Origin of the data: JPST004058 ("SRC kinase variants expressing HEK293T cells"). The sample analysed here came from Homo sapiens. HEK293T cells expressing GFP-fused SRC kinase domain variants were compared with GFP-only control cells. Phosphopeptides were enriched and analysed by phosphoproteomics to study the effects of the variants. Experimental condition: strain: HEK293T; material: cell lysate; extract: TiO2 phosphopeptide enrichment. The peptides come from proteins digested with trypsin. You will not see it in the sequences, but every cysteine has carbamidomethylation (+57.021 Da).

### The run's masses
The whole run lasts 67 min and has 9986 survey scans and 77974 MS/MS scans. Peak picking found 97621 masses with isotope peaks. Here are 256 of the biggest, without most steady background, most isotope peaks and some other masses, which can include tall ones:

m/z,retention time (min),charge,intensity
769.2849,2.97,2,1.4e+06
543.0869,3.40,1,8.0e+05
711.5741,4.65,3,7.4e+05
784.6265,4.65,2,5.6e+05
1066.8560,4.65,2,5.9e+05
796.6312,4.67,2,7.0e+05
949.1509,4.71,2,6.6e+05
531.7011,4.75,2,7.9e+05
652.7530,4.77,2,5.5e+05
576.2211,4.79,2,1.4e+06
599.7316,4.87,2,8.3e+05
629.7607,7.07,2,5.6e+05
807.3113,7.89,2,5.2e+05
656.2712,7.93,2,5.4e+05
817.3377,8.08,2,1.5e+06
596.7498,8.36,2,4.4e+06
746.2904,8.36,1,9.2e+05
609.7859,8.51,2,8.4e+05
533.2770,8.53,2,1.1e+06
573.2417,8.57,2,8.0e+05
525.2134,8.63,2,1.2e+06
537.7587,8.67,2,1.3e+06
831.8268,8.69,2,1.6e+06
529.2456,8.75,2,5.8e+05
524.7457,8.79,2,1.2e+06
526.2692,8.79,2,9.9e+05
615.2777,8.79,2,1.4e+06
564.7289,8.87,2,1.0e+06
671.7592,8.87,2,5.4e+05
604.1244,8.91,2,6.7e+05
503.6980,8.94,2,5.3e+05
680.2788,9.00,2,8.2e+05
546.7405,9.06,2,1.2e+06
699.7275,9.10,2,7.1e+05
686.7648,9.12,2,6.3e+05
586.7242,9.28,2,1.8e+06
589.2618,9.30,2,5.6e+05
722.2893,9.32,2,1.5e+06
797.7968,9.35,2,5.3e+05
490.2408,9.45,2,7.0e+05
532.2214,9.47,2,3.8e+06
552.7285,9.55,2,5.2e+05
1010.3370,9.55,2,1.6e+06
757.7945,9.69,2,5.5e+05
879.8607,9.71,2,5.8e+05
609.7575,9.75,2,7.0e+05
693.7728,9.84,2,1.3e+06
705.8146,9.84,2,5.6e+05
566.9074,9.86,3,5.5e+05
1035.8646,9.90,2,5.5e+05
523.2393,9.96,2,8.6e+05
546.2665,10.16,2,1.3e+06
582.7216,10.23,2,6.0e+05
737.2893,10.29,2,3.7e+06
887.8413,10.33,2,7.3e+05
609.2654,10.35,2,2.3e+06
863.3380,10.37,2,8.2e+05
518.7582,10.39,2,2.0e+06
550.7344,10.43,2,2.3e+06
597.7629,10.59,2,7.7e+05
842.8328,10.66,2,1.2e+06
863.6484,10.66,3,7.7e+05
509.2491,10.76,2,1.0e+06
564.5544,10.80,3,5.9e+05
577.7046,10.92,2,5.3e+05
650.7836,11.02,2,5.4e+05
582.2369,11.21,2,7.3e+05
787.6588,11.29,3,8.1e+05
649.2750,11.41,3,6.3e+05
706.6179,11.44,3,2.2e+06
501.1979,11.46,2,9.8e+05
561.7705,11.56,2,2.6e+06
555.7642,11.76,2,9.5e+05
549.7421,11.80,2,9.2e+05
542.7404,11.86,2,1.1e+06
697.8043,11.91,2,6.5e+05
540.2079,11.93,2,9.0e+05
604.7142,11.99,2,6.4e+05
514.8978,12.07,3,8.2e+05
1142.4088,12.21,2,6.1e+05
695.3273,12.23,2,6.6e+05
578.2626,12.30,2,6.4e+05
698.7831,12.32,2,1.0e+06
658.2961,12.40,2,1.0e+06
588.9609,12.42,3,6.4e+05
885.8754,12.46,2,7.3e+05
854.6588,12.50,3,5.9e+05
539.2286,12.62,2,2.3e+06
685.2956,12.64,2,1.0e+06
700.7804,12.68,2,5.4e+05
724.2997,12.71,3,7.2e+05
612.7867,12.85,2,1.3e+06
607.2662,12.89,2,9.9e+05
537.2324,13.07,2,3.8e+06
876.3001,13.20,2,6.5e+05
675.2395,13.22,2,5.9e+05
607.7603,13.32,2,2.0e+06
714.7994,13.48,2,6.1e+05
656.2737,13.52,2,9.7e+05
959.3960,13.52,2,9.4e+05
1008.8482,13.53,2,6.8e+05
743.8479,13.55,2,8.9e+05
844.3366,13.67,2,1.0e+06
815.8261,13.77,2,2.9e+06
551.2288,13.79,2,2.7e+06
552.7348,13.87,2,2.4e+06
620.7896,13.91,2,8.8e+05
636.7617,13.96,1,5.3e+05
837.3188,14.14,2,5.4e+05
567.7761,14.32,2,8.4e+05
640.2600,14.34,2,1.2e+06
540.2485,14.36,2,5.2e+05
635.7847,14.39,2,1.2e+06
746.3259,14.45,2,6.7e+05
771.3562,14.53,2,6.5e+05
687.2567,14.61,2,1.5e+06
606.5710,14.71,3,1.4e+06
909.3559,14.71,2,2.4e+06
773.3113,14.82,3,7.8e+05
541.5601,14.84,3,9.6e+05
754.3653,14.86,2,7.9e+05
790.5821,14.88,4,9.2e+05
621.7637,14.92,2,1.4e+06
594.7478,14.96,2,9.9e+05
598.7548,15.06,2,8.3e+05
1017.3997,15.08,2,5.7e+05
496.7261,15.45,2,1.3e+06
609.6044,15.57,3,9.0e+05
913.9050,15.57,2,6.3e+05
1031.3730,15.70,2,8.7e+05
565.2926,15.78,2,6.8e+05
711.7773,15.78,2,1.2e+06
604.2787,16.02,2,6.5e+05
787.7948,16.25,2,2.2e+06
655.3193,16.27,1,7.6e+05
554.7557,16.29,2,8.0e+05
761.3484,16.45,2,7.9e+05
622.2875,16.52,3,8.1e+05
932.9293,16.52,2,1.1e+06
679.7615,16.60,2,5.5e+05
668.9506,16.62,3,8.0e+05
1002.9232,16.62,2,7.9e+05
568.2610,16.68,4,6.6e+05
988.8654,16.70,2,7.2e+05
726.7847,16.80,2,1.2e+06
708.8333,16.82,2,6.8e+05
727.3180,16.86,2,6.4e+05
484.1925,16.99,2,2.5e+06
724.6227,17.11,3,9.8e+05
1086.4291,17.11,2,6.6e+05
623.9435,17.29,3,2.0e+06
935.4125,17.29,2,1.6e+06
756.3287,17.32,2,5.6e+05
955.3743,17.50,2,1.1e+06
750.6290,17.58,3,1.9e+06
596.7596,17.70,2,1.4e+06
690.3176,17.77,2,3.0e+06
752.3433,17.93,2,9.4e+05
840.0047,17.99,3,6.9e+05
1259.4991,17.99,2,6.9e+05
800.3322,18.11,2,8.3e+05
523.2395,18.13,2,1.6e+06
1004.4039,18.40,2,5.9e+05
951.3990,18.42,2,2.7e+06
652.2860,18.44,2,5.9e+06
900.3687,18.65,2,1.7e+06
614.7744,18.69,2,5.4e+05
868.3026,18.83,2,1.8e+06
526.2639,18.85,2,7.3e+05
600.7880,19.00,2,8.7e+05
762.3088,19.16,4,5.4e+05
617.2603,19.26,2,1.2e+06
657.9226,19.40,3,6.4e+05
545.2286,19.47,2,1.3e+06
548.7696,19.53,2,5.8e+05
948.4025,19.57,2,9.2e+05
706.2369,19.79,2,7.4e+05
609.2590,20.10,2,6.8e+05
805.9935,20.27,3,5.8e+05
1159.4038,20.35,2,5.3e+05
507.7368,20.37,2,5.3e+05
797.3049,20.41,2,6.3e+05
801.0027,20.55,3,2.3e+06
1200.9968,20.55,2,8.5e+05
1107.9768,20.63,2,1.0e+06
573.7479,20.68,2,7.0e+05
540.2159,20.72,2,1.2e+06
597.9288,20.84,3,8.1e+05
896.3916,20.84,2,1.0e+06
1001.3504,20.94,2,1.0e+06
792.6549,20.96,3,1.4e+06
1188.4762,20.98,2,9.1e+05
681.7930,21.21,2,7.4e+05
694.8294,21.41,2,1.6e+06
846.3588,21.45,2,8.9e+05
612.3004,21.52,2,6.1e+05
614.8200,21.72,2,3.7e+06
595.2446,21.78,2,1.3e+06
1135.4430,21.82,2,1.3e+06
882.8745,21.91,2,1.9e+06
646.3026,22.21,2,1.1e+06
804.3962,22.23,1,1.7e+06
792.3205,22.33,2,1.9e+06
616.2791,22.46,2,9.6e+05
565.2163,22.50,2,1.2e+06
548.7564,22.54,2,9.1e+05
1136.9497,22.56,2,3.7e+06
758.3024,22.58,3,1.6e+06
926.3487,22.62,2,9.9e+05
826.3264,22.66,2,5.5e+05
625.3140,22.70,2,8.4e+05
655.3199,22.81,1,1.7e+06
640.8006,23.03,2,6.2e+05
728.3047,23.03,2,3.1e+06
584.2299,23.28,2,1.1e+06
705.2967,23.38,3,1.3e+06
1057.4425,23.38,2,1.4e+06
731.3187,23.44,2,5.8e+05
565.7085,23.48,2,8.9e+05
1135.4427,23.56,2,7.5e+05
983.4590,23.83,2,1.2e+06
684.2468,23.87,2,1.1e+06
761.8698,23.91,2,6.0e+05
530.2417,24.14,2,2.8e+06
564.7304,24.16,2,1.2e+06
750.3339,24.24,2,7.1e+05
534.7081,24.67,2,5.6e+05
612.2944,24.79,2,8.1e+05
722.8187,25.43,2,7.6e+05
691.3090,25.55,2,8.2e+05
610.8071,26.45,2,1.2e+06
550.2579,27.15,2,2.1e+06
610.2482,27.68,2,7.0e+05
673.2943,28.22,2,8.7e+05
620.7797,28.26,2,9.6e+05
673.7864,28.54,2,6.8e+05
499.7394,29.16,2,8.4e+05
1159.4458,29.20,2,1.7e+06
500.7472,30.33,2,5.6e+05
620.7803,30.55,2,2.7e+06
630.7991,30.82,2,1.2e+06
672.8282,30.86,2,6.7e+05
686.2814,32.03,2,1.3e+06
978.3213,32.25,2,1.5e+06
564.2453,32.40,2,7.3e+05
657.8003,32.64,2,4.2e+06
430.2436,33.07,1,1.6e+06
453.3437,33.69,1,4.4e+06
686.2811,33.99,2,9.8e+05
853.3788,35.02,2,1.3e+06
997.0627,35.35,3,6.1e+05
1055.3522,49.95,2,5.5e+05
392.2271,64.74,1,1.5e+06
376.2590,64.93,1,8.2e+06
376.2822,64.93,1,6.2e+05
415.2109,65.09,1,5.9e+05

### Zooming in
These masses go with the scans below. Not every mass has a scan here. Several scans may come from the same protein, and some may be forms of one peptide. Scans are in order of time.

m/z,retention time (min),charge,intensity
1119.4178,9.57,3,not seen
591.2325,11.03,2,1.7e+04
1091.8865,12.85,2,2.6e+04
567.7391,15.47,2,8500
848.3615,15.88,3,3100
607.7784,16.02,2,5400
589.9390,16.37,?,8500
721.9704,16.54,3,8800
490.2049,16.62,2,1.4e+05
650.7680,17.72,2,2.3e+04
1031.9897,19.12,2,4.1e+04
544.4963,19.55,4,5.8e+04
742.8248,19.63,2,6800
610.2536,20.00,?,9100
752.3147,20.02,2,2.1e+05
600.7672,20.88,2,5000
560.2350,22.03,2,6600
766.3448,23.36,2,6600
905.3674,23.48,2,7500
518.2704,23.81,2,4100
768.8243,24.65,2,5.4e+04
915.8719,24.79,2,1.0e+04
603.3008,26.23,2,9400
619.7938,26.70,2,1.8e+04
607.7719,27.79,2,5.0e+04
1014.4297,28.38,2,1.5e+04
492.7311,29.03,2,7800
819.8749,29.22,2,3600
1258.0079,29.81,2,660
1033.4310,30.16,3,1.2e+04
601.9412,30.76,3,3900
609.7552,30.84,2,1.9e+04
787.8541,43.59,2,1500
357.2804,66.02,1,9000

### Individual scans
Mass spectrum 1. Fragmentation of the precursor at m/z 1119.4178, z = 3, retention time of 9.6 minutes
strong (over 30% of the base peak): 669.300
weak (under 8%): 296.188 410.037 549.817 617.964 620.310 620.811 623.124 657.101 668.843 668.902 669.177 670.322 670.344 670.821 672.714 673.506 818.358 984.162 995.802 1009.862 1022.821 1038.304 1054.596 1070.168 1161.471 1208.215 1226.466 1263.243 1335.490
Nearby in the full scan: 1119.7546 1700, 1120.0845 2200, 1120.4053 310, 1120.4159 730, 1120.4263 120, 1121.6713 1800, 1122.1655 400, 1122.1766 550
Annotation: no ion series assigned
Proposed peptide: unidentified

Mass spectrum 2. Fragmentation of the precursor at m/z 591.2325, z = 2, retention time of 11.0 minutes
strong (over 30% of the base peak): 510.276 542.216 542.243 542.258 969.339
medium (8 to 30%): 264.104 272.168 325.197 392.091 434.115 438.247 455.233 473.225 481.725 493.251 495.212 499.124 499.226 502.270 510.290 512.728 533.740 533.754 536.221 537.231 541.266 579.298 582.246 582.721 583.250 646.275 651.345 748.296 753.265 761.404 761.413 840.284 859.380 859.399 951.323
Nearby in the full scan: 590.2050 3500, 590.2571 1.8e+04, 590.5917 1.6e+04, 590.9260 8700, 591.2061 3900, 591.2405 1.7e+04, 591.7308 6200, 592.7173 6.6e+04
Annotation: 510.28 (y4+), 392.09 (b3+), 493.25 (y4-NH3+), 579.30 (y5-H3PO4+), 859.38 (y7-H2O+), 499.23 (y8-NH3++), 542.24 (prec-H3PO4++), 582.72 (prec-NH3++)
Proposed peptide: S(ph)HSLS(ph)PTHR
Confidence: 60%
Runners-up: SHS(ph)LS(ph)PTHR (prob. 25%)

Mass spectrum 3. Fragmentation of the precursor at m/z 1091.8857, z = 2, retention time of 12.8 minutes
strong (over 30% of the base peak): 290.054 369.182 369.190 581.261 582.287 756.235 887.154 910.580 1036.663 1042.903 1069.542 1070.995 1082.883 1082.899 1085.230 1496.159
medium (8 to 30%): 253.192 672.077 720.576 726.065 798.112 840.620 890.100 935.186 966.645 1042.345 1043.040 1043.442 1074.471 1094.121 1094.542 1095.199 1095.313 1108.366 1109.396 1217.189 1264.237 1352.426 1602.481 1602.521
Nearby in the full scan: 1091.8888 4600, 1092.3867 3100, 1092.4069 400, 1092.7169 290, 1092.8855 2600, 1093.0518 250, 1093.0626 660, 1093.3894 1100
Annotation: 1602.48 (y11+), 369.19 (b3+), 581.26 (b5+), 1042.90 (prec-H3PO4++), 1082.88 (prec-H2O++)
Proposed peptide: RPDPDS(ph)DEDEDY(ph)ERER
Confidence: 60%

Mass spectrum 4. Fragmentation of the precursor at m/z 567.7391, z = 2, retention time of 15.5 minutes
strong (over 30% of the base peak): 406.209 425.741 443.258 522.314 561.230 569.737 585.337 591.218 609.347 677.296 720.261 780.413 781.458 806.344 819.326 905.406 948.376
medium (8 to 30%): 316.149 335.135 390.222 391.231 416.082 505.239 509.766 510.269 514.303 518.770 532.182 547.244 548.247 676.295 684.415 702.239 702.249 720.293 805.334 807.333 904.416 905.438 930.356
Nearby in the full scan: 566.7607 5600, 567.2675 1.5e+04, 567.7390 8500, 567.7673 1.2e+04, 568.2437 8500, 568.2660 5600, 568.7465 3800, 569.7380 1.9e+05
Annotation: 591.22 (y5+), 720.26 (y6+), 819.33 (y7+), 948.38 (y8+), 316.15 (b3+), 702.25 (y6-H2O+), 930.36 (y8-H2O+)
Proposed peptide: SVEVEGY(ph)GSK
Confidence: 90%

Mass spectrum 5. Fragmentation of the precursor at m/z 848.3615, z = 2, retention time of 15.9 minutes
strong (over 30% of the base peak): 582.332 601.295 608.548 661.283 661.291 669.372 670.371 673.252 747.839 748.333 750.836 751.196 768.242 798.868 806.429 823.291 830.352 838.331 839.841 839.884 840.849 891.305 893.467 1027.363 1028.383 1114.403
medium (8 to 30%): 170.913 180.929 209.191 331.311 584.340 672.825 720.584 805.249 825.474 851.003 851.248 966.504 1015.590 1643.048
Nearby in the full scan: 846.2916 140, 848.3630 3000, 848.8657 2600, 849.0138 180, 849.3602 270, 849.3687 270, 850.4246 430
Annotation: 582.33 (y5+), 669.37 (y6+), 806.43 (y7+), 893.47 (y8+), 661.29 (y11++), 1027.36 (b9+), 1114.40 (b10+), 839.84 (prec-NH3++)
Proposed peptide: SDATNY(ph)ASHSPPVNR
Confidence: 85%

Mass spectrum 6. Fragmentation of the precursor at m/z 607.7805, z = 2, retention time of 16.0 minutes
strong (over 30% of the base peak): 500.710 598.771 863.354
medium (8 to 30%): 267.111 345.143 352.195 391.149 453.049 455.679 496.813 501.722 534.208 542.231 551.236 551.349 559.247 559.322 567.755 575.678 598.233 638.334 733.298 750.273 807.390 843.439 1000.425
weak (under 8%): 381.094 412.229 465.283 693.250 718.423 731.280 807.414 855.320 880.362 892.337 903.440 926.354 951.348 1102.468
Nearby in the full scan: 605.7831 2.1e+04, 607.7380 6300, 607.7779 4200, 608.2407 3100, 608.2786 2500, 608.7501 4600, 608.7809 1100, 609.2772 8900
Annotation: 693.25 (y5+), 750.27 (y6+), 863.35 (y7+), 1000.43 (y8+), 500.71 (y8++), 551.24 (y9++), 352.20 (b3+), 465.28 (b4+), 542.23 (y9-H2O++), 807.39 (b8-H2O+), 598.77 (prec-H2O++)
Proposed peptide: ITHIGDTSY(ph)K
Confidence: 99%

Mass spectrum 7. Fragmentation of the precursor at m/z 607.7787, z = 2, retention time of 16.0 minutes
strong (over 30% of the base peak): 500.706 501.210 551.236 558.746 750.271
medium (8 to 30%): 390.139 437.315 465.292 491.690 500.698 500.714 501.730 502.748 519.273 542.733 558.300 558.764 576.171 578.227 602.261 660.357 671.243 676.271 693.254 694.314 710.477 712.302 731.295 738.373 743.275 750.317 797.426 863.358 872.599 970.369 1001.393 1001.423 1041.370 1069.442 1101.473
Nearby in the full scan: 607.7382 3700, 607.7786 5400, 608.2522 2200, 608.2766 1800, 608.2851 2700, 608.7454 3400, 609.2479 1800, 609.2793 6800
The same precursor as scan 6 and at about the same time. The peaks in common include that scan's y5+, y6+, y7+, y8++ and y9++.
Annotation: 390.14 (y2+), 578.23 (y4+), 693.25 (y5+), 750.27 (y6+), 863.36 (y7+), 500.71 (y8++), 1101.47 (y9+), 551.24 (y9++), 738.37 (b7+)
Proposed peptide: ITHIGDTSY(ph)K
Confidence: 99%

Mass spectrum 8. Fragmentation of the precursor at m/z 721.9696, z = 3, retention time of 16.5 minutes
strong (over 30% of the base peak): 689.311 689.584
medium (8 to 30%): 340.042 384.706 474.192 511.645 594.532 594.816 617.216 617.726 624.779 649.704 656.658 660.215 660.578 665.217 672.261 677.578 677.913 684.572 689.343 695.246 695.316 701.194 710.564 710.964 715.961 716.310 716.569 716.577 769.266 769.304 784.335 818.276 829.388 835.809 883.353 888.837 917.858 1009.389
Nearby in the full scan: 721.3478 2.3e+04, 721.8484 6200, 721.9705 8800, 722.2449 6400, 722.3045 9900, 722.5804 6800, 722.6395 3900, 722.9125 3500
Annotation: 689.34 (y6+), 617.22 (b10++), 1009.39 (b17++), 624.78 (b11-H3PO4++), 689.31 (prec-H3PO4+++), 715.96 (prec-H2O+++)
Proposed peptide: RSRPTS(ph)EGS(ph)DIESTEPQK
Confidence: 15%
Runners-up: RS(ph)RPTSEGS(ph)DIESTEPQK (prob. 15%); RS(ph)RPTS(ph)EGSDIESTEPQK (prob. 10%); RSRPT(ph)SEGS(ph)DIESTEPQK (prob. 5%)

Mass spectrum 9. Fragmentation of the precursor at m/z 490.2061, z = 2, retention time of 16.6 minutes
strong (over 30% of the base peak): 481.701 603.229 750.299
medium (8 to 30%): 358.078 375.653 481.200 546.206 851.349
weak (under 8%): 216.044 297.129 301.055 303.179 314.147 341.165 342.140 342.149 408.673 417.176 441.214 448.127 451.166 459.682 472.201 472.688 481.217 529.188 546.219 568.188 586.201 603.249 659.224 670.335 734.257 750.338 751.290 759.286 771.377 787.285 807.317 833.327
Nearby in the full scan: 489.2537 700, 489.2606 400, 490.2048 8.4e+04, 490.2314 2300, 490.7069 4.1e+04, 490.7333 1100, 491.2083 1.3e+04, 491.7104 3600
Annotation: 303.18 (y3+), 546.21 (y4+), 603.23 (y5+), 750.30 (y6+), 375.65 (y6++), 851.35 (y7+), 734.26 (b6+), 529.19 (y4-NH3+), 586.20 (y5-NH3+), 833.33 (y7-H2O+), 417.18 (b4-NH3+), 659.22 (b5-H2O+), 787.29 (b7-H2O+), 441.21 (prec-H3PO4++), 481.20 (prec-H2O++), 358.08 (internal GY(ph)G), 448.13 (internal FGY(ph)), 216.04 (immonium Y(ph)), 481.70 (prec-H2O++ isotope)
Proposed peptide: QTFGY(ph)GAR
Confidence: 99%

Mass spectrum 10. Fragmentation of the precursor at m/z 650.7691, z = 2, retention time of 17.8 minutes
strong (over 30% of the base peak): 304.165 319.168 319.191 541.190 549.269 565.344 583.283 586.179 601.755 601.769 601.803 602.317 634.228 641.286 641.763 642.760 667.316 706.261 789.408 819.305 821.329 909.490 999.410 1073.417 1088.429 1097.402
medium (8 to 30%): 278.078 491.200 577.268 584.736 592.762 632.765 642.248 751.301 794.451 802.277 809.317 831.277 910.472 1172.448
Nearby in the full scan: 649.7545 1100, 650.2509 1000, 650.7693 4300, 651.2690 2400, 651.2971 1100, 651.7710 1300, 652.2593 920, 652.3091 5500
Annotation: 667.32 (y6+), 1172.45 (y9+), 634.23 (b4+), 819.31 (b6+), 1097.40 (b8+), 802.28 (b6-NH3+), 491.20 (a3+), 601.77 (prec-H3PO4++), 641.76 (prec-H2O++), 642.25 (prec-NH3++)
Proposed peptide: KFY(ph)DANYDGK
Confidence: 90%

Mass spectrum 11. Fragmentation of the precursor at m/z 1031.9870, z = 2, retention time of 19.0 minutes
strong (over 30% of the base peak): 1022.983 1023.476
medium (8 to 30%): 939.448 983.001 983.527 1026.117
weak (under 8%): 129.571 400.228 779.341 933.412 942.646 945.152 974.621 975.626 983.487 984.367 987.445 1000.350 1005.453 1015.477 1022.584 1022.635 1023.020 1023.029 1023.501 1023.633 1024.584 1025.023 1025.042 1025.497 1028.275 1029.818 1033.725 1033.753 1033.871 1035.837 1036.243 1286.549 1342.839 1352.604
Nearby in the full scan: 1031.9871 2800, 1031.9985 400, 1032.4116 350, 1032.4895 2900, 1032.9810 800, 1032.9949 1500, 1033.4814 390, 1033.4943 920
Annotation: no ion series assigned
Proposed peptide: unassigned

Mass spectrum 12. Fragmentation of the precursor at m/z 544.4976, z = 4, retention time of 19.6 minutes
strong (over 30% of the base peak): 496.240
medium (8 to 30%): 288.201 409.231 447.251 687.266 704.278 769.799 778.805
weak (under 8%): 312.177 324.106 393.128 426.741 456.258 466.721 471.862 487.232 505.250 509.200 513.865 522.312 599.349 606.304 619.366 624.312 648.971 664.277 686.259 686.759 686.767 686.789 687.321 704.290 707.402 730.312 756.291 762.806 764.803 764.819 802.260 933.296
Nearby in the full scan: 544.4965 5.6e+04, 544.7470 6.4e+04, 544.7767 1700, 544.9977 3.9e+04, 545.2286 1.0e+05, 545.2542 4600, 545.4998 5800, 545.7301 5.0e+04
Annotation: 312.18 (y2+), 409.23 (y3+), 522.31 (y4+), 619.37 (y5+), 648.97 (y16+++), 687.32 (y17+++), 933.30 (b7+), 686.76 (b11++), 778.81 (b13++), 769.80 (b13-H2O++)
Proposed peptide: DDTSRY(ph)DERPGPSPLPHR
Confidence: 80%
Runners-up: DDTS(ph)RYDERPGPSPLPHR (prob. 5%)

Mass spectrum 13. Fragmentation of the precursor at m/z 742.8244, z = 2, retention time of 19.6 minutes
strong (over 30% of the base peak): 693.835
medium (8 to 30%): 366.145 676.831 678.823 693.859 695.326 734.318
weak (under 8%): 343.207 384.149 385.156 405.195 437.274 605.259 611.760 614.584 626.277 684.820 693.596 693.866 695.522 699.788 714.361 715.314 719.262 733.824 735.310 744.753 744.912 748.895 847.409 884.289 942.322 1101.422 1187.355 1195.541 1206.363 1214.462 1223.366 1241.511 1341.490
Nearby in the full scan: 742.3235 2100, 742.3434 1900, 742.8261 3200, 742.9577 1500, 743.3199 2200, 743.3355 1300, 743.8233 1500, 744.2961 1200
Annotation: 343.21 (y3+), 1241.51 (y11+), 942.32 (b8+), 715.31 (b7-H3PO4+), 693.84 (prec-H3PO4++), 733.82 (prec-H2O++), 734.32 (prec-NH3++)
Proposed peptide: RSSS(ph)EDAESLAPR
Confidence: 35%
Runners-up: RSS(ph)SEDAESLAPR (prob. 25%); RS(ph)SSEDAESLAPR (prob. 15%); RSSSEDAES(ph)LAPR (prob. 5%)

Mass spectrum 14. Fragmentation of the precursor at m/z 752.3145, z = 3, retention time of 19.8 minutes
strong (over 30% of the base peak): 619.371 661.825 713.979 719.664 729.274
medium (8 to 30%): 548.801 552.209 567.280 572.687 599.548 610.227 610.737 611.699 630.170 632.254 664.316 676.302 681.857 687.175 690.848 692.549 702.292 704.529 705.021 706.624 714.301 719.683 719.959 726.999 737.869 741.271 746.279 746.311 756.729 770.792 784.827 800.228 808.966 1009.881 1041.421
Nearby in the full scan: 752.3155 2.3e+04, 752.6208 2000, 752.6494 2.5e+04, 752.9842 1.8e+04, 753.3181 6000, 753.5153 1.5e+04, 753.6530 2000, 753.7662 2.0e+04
Annotation: 619.37 (y5+), 661.83 (y11++), 719.66 (prec-H3PO4+++), 746.31 (prec-H2O+++)
Proposed peptide: DDTS(ph)RYDERPGPS(ph)PLPHR
Confidence: 25%
Runners-up: DDTSRY(ph)DERPGPS(ph)PLPHR (prob. 20%); DDT(ph)SRYDERPGPS(ph)PLPHR (prob. 10%)

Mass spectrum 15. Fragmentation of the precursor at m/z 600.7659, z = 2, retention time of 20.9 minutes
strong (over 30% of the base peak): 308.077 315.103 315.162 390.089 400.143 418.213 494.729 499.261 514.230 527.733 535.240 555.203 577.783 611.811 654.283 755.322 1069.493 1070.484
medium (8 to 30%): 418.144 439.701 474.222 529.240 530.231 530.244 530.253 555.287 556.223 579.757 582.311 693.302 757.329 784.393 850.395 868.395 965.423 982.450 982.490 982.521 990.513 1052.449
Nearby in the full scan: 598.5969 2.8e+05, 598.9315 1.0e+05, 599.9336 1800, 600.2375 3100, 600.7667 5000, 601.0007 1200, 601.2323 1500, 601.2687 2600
Annotation: 418.14 (y2+), 555.20 (y3+), 654.28 (y4+), 755.32 (y5+), 868.40 (y6+), 982.45 (y7+), 1069.49 (y8+), 535.24 (y8++), 850.40 (y6-H2O+), 965.42 (y7-NH3+), 1052.45 (y8-NH3+), 529.24 (b5-H2O+), 530.23 (b5-NH3+), 315.16 (internal SNL)
Proposed peptide: MSNLTVHY(ph)R
Confidence: 99%

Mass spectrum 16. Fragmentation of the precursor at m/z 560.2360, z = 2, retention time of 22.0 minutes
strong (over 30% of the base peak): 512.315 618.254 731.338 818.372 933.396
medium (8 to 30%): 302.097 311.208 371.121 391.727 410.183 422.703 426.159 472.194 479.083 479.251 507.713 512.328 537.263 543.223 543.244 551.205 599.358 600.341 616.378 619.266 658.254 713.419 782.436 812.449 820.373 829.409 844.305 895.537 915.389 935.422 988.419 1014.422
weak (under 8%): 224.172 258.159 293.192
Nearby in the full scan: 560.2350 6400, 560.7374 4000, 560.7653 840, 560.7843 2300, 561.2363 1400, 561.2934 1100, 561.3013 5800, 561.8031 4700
Annotation: 618.25 (y4+), 731.34 (y5+), 818.37 (y6+), 933.40 (y7+), 302.10 (b3+), 844.31 (b7+), 915.39 (y7-H2O+), 371.12 (b4-H2O+), 543.22 (internal SLY(ph)V)
Proposed peptide: DADSLY(ph)VEK
Confidence: 99%

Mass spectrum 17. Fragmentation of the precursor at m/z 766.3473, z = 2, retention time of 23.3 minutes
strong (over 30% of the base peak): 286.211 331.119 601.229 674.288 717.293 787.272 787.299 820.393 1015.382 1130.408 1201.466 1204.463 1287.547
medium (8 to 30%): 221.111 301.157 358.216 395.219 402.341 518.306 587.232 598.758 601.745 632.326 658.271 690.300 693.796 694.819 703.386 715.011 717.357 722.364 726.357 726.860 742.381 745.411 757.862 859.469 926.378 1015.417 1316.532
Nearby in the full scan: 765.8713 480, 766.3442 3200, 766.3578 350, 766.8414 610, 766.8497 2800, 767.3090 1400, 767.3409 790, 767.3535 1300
Annotation: 632.33 (y6+), 745.41 (y7+), 301.16 (b3+), 787.27 (b6+), 1015.38 (b8+), 1130.41 (b9+), 1201.47 (b10+), 601.23 (b10++), 717.36 (prec-H3PO4++)
Proposed peptide: SGRQY(ph)DIDDAIAK
Confidence: 99%

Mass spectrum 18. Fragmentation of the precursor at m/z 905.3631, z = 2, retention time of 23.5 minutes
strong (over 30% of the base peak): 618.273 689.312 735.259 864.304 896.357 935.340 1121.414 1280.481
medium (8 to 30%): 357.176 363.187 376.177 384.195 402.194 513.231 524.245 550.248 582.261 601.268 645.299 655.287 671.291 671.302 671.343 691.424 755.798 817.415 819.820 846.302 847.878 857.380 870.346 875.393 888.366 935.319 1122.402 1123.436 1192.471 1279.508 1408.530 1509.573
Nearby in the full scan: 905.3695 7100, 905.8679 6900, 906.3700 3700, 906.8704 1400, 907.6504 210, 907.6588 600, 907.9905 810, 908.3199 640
Annotation: 363.19 (y3+), 735.26 (y5+), 864.30 (y6+), 935.34 (y7+), 1121.41 (y8+), 1192.47 (y9+), 1279.51 (y10+), 1408.53 (y11+), 1509.57 (y12+), 402.19 (b4+), 618.27 (b6+), 689.31 (b7+), 875.39 (b8+), 846.30 (y6-H2O+), 384.20 (b4-H2O+), 513.23 (b5-H2O+), 671.30 (b7-H2O+), 857.38 (b8-H2O+), 896.36 (prec-H2O++)
Proposed peptide: ATQTESAWAEEY(ph)SEK
Confidence: 99%

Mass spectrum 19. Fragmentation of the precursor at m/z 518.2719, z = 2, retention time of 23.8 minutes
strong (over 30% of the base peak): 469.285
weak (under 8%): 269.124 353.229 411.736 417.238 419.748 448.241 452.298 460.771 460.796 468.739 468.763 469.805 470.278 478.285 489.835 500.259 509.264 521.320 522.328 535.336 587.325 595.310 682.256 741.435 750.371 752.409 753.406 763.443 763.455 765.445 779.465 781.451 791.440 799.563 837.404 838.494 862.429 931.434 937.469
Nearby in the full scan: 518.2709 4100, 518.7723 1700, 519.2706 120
Annotation: 417.24 (y3+), 468.74 (y7++), 353.23 (b3+), 452.30 (b4+), 741.44 (y6-H3PO4+), 838.49 (y7-H3PO4+), 419.75 (y7-H3PO4++), 521.32 (b5-H3PO4+), 763.44 (b7-H3PO4+), 469.29 (prec-H3PO4++), 509.26 (prec-H2O++)
Proposed peptide: VPRVS(ph)LER
Confidence: 99%

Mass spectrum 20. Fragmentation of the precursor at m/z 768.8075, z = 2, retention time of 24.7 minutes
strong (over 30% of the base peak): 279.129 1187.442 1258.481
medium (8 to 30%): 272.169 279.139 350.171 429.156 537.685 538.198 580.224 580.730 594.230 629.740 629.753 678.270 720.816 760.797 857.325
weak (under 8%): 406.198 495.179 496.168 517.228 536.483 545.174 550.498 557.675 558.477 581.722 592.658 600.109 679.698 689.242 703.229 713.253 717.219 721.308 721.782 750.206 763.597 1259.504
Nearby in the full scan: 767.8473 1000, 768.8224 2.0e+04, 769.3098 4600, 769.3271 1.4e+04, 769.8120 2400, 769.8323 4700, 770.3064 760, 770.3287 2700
Annotation: 279.13 (y2+), 350.17 (y3+), 517.23 (b4+), 429.16 (b6++), 537.69 (b8++), 1187.44 (b9+), 594.23 (b9++), 1258.48 (b10+), 629.74 (b10++), 678.27 (b11++)
Proposed peptide: HHNQPY(ph)CGIAPY
Confidence: 99%

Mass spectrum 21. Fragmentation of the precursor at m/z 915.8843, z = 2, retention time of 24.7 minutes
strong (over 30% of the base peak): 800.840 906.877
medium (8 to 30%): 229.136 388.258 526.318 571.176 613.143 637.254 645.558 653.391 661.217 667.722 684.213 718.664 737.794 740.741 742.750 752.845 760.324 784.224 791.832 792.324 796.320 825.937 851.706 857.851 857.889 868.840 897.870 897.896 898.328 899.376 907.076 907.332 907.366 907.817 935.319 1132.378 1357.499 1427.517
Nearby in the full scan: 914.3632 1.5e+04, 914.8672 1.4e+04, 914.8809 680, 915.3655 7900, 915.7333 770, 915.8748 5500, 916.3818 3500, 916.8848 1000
Annotation: 388.26 (y3+), 800.84 (y12++), 571.18 (b4+), 791.83 (y12-H2O++), 792.32 (y12-NH3++), 906.88 (prec-H2O++), 907.37 (prec-NH3++)
Proposed peptide: ETPY(ph)SEEDFQHLQK
Confidence: 60%

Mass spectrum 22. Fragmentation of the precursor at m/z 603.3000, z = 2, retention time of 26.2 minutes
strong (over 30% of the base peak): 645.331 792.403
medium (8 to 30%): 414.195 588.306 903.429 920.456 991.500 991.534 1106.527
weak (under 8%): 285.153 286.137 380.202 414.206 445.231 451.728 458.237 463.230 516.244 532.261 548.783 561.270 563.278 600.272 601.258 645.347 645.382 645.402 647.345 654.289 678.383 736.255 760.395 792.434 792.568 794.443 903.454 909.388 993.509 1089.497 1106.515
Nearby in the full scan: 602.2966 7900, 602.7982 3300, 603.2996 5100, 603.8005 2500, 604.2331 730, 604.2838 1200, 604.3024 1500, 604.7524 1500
Annotation: 588.31 (y5+), 645.33 (y6+), 792.40 (y7+), 920.46 (y8+), 991.50 (y9+), 1106.53 (y10+), 286.14 (b3+), 414.20 (b4+), 561.27 (b5+), 903.43 (b9+), 451.73 (y8-H2O++), 1089.50 (y10-NH3+), 600.27 (b6-H2O+), 601.26 (b6-NH3+)
Proposed peptide: VDAQFGGIDQR
Confidence: 99%

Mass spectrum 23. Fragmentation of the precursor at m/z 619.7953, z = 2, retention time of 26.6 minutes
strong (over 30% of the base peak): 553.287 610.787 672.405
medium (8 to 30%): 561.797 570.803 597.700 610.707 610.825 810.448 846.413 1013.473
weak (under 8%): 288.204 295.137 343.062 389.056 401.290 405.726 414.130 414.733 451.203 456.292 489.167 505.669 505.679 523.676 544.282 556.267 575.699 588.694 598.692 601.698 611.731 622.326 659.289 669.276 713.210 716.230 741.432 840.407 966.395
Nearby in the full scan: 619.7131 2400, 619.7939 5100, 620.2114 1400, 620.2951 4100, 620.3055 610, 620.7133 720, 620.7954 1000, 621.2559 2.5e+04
Annotation: 288.20 (y2+), 401.29 (y3+), 672.41 (y6+), 1013.47 (y9+), 741.43 (y7-H3PO4+), 414.73 (y8-H3PO4++), 295.14 (b3-H2O+), 570.80 (prec-H3PO4++), 610.79 (prec-H2O++)
Proposed peptide: QPSSS(ph)PSSIIR
Confidence: 90%
Runners-up: QPSS(ph)SPSSIIR (prob. 5%)

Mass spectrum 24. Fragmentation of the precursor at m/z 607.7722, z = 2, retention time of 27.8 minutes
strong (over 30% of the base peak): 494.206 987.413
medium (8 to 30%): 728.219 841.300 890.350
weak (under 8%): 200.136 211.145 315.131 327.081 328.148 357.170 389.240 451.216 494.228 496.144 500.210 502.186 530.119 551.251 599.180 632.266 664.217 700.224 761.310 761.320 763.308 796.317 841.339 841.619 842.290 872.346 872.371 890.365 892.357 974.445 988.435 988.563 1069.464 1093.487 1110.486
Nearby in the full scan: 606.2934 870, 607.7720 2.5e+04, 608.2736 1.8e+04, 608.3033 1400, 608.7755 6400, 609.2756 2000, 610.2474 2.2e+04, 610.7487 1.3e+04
Annotation: 389.24 (y3+), 632.27 (y4+), 761.31 (y5+), 890.35 (y6+), 987.41 (y7+), 494.21 (y7++), 872.35 (y6-H2O+), 200.14 (a2+), 211.15 (internal LP), 728.22 (internal PEEY(ph)E), 841.30 (internal PEEY(ph)EL)
Proposed peptide: NLPEEY(ph)ELK
Confidence: 99%

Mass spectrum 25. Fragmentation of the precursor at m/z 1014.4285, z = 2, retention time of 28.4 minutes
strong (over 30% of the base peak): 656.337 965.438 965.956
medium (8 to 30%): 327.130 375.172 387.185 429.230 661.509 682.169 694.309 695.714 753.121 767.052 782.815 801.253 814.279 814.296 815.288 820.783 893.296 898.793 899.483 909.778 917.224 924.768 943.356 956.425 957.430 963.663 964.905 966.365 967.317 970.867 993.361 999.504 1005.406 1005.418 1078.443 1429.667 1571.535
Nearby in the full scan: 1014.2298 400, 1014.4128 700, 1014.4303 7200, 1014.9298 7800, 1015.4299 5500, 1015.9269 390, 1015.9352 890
Annotation: no ion series assigned
Proposed peptide: unidentified

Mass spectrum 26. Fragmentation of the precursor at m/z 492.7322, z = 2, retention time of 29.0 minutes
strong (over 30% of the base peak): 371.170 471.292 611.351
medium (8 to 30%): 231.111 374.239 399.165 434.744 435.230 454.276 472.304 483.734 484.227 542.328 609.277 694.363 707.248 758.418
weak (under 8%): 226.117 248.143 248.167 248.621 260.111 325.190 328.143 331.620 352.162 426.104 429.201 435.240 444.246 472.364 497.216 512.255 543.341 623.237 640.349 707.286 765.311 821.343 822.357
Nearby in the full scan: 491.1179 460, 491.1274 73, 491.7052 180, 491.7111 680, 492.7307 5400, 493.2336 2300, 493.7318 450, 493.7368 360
Annotation: 374.24 (y3+), 471.29 (y4+), 542.33 (y5+), 611.35 (y6-H3PO4+), 758.42 (y7-H3PO4+), 426.10 (b3-NH3+), 707.25 (b6-H2O+), 248.14 (a2+), 483.73 (prec-H2O++), 484.23 (prec-NH3++), 325.19 (internal PNL)
Proposed peptide: QFS(ph)APNLK
Confidence: 99%

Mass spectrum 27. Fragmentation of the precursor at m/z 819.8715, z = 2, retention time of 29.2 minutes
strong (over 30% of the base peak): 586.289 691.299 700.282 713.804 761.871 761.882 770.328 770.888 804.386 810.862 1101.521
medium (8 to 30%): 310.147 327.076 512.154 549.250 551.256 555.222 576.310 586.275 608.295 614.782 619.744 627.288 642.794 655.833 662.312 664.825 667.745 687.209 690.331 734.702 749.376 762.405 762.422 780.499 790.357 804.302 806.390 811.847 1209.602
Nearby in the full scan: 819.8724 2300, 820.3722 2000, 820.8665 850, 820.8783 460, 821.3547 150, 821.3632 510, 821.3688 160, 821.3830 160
Annotation: 691.30 (y6+), 804.39 (y7+), 1101.52 (y10+), 551.26 (y10++), 713.80 (y13++), 770.33 (y14++), 770.89 (prec-H3PO4++), 810.86 (prec-H2O++)
Proposed peptide: VLGTS(ph)PEAIDSAENR
Confidence: 75%
Runners-up: VLGT(ph)SPEAIDSAENR (prob. 15%)

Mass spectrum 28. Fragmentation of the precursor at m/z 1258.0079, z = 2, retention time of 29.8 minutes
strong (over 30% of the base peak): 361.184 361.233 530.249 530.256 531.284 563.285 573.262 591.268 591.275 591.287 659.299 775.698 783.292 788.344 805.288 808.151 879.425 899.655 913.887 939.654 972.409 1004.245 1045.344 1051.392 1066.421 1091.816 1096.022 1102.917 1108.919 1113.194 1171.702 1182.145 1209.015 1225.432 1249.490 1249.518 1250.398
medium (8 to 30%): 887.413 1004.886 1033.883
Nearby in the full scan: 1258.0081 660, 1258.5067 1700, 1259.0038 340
Annotation: 530.26 (y4+), 659.30 (y5+), 788.34 (y6+), 887.41 (y7+), 361.18 (b4+), 591.28 (b6+), 913.89 (y15-H3PO4++), 573.26 (b6-H2O+), 563.29 (a6+), 1209.02 (prec-H3PO4++), 1249.49 (prec-NH3++)
Proposed peptide: GGFVTEPQEES(ph)EEEVEEPEER
Confidence: 90%

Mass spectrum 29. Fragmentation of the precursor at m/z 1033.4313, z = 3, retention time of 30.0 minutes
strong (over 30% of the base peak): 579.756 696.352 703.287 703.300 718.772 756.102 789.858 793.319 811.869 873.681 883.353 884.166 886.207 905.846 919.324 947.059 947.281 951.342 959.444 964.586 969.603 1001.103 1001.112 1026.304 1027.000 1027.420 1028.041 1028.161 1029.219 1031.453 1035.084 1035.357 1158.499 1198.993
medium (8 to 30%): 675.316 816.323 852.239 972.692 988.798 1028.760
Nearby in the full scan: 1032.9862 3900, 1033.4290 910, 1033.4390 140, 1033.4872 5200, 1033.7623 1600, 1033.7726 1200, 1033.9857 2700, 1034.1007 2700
Annotation: 696.35 (y5+), 1158.50 (y9+), 579.76 (y9++), 883.35 (y14++), 703.29 (b7+), 718.77 (y11-NH3++), 1027.42 (prec-H2O+++)
Proposed peptide: TSADAQEPAS(ph)PVVSPQQS(ph)PPTS(ph)PHTWR
Confidence: 25%
Runners-up: TSADAQEPAS(ph)PVVS(ph)PQQSPPTS(ph)PHTWR (prob. 20%)

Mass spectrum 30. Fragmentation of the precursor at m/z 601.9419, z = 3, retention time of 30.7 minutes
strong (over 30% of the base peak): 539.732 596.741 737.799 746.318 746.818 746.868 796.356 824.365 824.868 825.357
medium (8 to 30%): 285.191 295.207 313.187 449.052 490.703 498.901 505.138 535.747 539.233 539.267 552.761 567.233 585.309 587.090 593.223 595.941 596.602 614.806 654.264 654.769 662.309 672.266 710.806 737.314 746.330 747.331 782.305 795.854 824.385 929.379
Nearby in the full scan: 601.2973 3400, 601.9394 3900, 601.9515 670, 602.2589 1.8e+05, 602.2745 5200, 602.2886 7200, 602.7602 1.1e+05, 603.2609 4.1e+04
Annotation: 490.70 (y6++), 539.23 (y7++), 596.74 (y8++), 654.26 (y9++), 710.81 (y10++), 746.32 (y11++), 795.85 (y12++), 824.37 (y13++), 313.19 (b4+), 737.31 (y11-H2O++), 737.80 (y11-NH3++), 285.19 (a4+), 595.94 (prec-H2O+++), 654.77 (y9++ isotope), 746.82 (y11++ isotope), 824.87 (y13++ isotope)
Proposed peptide: GVGVALDDPYENY(ph)RR
Confidence: 55%
Runners-up: GVGVALDDPY(ph)ENYRR (prob. 40%)

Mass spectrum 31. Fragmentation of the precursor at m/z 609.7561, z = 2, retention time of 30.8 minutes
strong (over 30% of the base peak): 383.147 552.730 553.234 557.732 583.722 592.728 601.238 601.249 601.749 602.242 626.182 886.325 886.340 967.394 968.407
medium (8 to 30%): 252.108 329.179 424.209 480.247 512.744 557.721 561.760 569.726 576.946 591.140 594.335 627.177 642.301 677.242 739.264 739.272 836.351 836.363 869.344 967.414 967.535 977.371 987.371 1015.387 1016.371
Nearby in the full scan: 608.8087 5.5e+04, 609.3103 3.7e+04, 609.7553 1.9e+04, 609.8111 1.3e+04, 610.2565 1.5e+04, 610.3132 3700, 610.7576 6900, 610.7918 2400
Annotation: 480.25 (y4+), 836.36 (y6+), 967.39 (y7+), 552.73 (y8++), 252.11 (b2+), 383.15 (b3+), 626.18 (b4+), 739.26 (b5+), 886.33 (b6+), 1015.39 (b7+), 601.24 (prec-NH3++)
Proposed peptide: NHMY(ph)LFEGK
Confidence: 99%

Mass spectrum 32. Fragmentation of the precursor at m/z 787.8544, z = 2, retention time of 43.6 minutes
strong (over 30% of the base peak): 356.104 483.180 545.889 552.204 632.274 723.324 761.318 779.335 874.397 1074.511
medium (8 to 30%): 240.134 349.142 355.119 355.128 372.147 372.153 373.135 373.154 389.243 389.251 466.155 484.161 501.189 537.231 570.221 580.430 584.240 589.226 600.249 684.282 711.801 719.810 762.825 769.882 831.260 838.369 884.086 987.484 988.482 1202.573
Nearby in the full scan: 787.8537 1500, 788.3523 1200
Annotation: 389.24 (y3+), 632.27 (y4+), 761.32 (y5+), 874.40 (y6+), 987.48 (y7+), 1074.51 (y8+), 1202.57 (y9+), 723.32 (y11++), 373.14 (b3+), 501.19 (b4+), 355.13 (b3-H2O+), 356.10 (b3-NH3+), 483.18 (b4-H2O+), 484.16 (b4-NH3+), 570.22 (b5-H2O+), 684.28 (b6-NH3+), 779.34 (prec-NH3++), 372.15 (internal NEQ), 988.48 (y7+ isotope)
Proposed peptide: ENEQSLLEY(ph)LEK
Confidence: 99%

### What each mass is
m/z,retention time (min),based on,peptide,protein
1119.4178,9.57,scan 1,unknown,-
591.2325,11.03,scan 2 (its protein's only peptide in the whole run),S(ph)HSLS(ph)PTHR (site uncertain),CEP112 (rests on one peptide)
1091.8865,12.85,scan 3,RPDPDS(ph)DEDEDY(ph)ERER (uncertain),"RBM17, if the peptide is right"
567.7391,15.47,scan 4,SVEVEGY(ph)GSK,DHX30
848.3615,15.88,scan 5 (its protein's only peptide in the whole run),SDATNY(ph)ASHSPPVNR,STAMBPL1 (rests on one peptide)
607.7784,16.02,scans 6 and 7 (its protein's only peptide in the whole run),ITHIGDTSY(ph)K,ZNF430 (rests on one peptide)
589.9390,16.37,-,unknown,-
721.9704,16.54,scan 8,RSRPTS(ph)EGS(ph)DIESTEPQK (only a guess),"LARP7, if the peptide is right"
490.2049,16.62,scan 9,QTFGY(ph)GAR,AHSA1
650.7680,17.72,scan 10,KFY(ph)DANYDGK,MAPRE2
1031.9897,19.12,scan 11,unknown,-
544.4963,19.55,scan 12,DDTSRY(ph)DERPGPSPLPHR (site uncertain),SNRNP70
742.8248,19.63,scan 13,RSSS(ph)EDAESLAPR (site uncertain),LARP7
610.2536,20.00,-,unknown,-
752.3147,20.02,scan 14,DDTS(ph)RYDERPGPS(ph)PLPHR (only a guess),"SNRNP70, if the peptide is right"
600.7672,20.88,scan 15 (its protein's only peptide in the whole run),MSNLTVHY(ph)R,RBAK (rests on one peptide)
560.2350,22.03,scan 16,DADSLY(ph)VEK,YARS1
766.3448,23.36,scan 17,SGRQY(ph)DIDDAIAK,PLEC
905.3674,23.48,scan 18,ATQTESAWAEEY(ph)SEK,FAM117B
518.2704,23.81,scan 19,VPRVS(ph)LER,TRIM28 (or a close relative)
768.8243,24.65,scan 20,HHNQPY(ph)CGIAPY,SNRNP70
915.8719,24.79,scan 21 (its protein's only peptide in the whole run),ETPY(ph)SEEDFQHLQK (uncertain),"MIS12, if the peptide is right (rests on one peptide)"
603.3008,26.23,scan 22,VDAQFGGIDQR,YARS1
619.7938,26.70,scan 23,QPSSS(ph)PSSIIR (site uncertain),FAM117B
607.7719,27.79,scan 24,NLPEEY(ph)ELK,MSH6
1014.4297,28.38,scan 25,unknown,-
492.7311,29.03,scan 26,QFS(ph)APNLK,KIF1B
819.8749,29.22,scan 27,VLGTS(ph)PEAIDSAENR (site uncertain),CAD
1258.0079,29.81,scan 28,GGFVTEPQEES(ph)EEEVEEPEER,G3BP1
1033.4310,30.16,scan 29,TSADAQEPAS(ph)PVVSPQQS(ph)PPTS(ph)PHTWR (only a guess),"REPS1, if the peptide is right"
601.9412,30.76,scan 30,GVGVALDDPYENY(ph)RR (site uncertain),CHERP
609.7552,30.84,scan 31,NHMY(ph)LFEGK,CHD1L
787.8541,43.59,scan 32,ENEQSLLEY(ph)LEK,MSH6
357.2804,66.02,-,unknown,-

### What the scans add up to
- Scans 12 and 20: 2 peptides of U1 small nuclear ribonucleoprotein 70 kDa (SNRNP70, P08621). These scans cover residues 33-44 and 214-231 of its 437 residues. Scan 14 may belong here too.
- Scans 16 and 22: 2 peptides of Tyrosine--tRNA ligase, cytoplasmic (YARS1, P54577). These scans cover residues 179-189 and 383-391 of its 528 residues.
- Scans 18 and 23: 2 peptides of Protein FAM117B (FAM117B, Q6P1L5). These scans cover residues 206-216 and 249-263 of its 589 residues.
- Scans 24 and 32: 2 peptides of DNA mismatch repair protein Msh6 (MSH6, P52701). These scans cover residues 946-957 and 989-997 of its 1360 residues.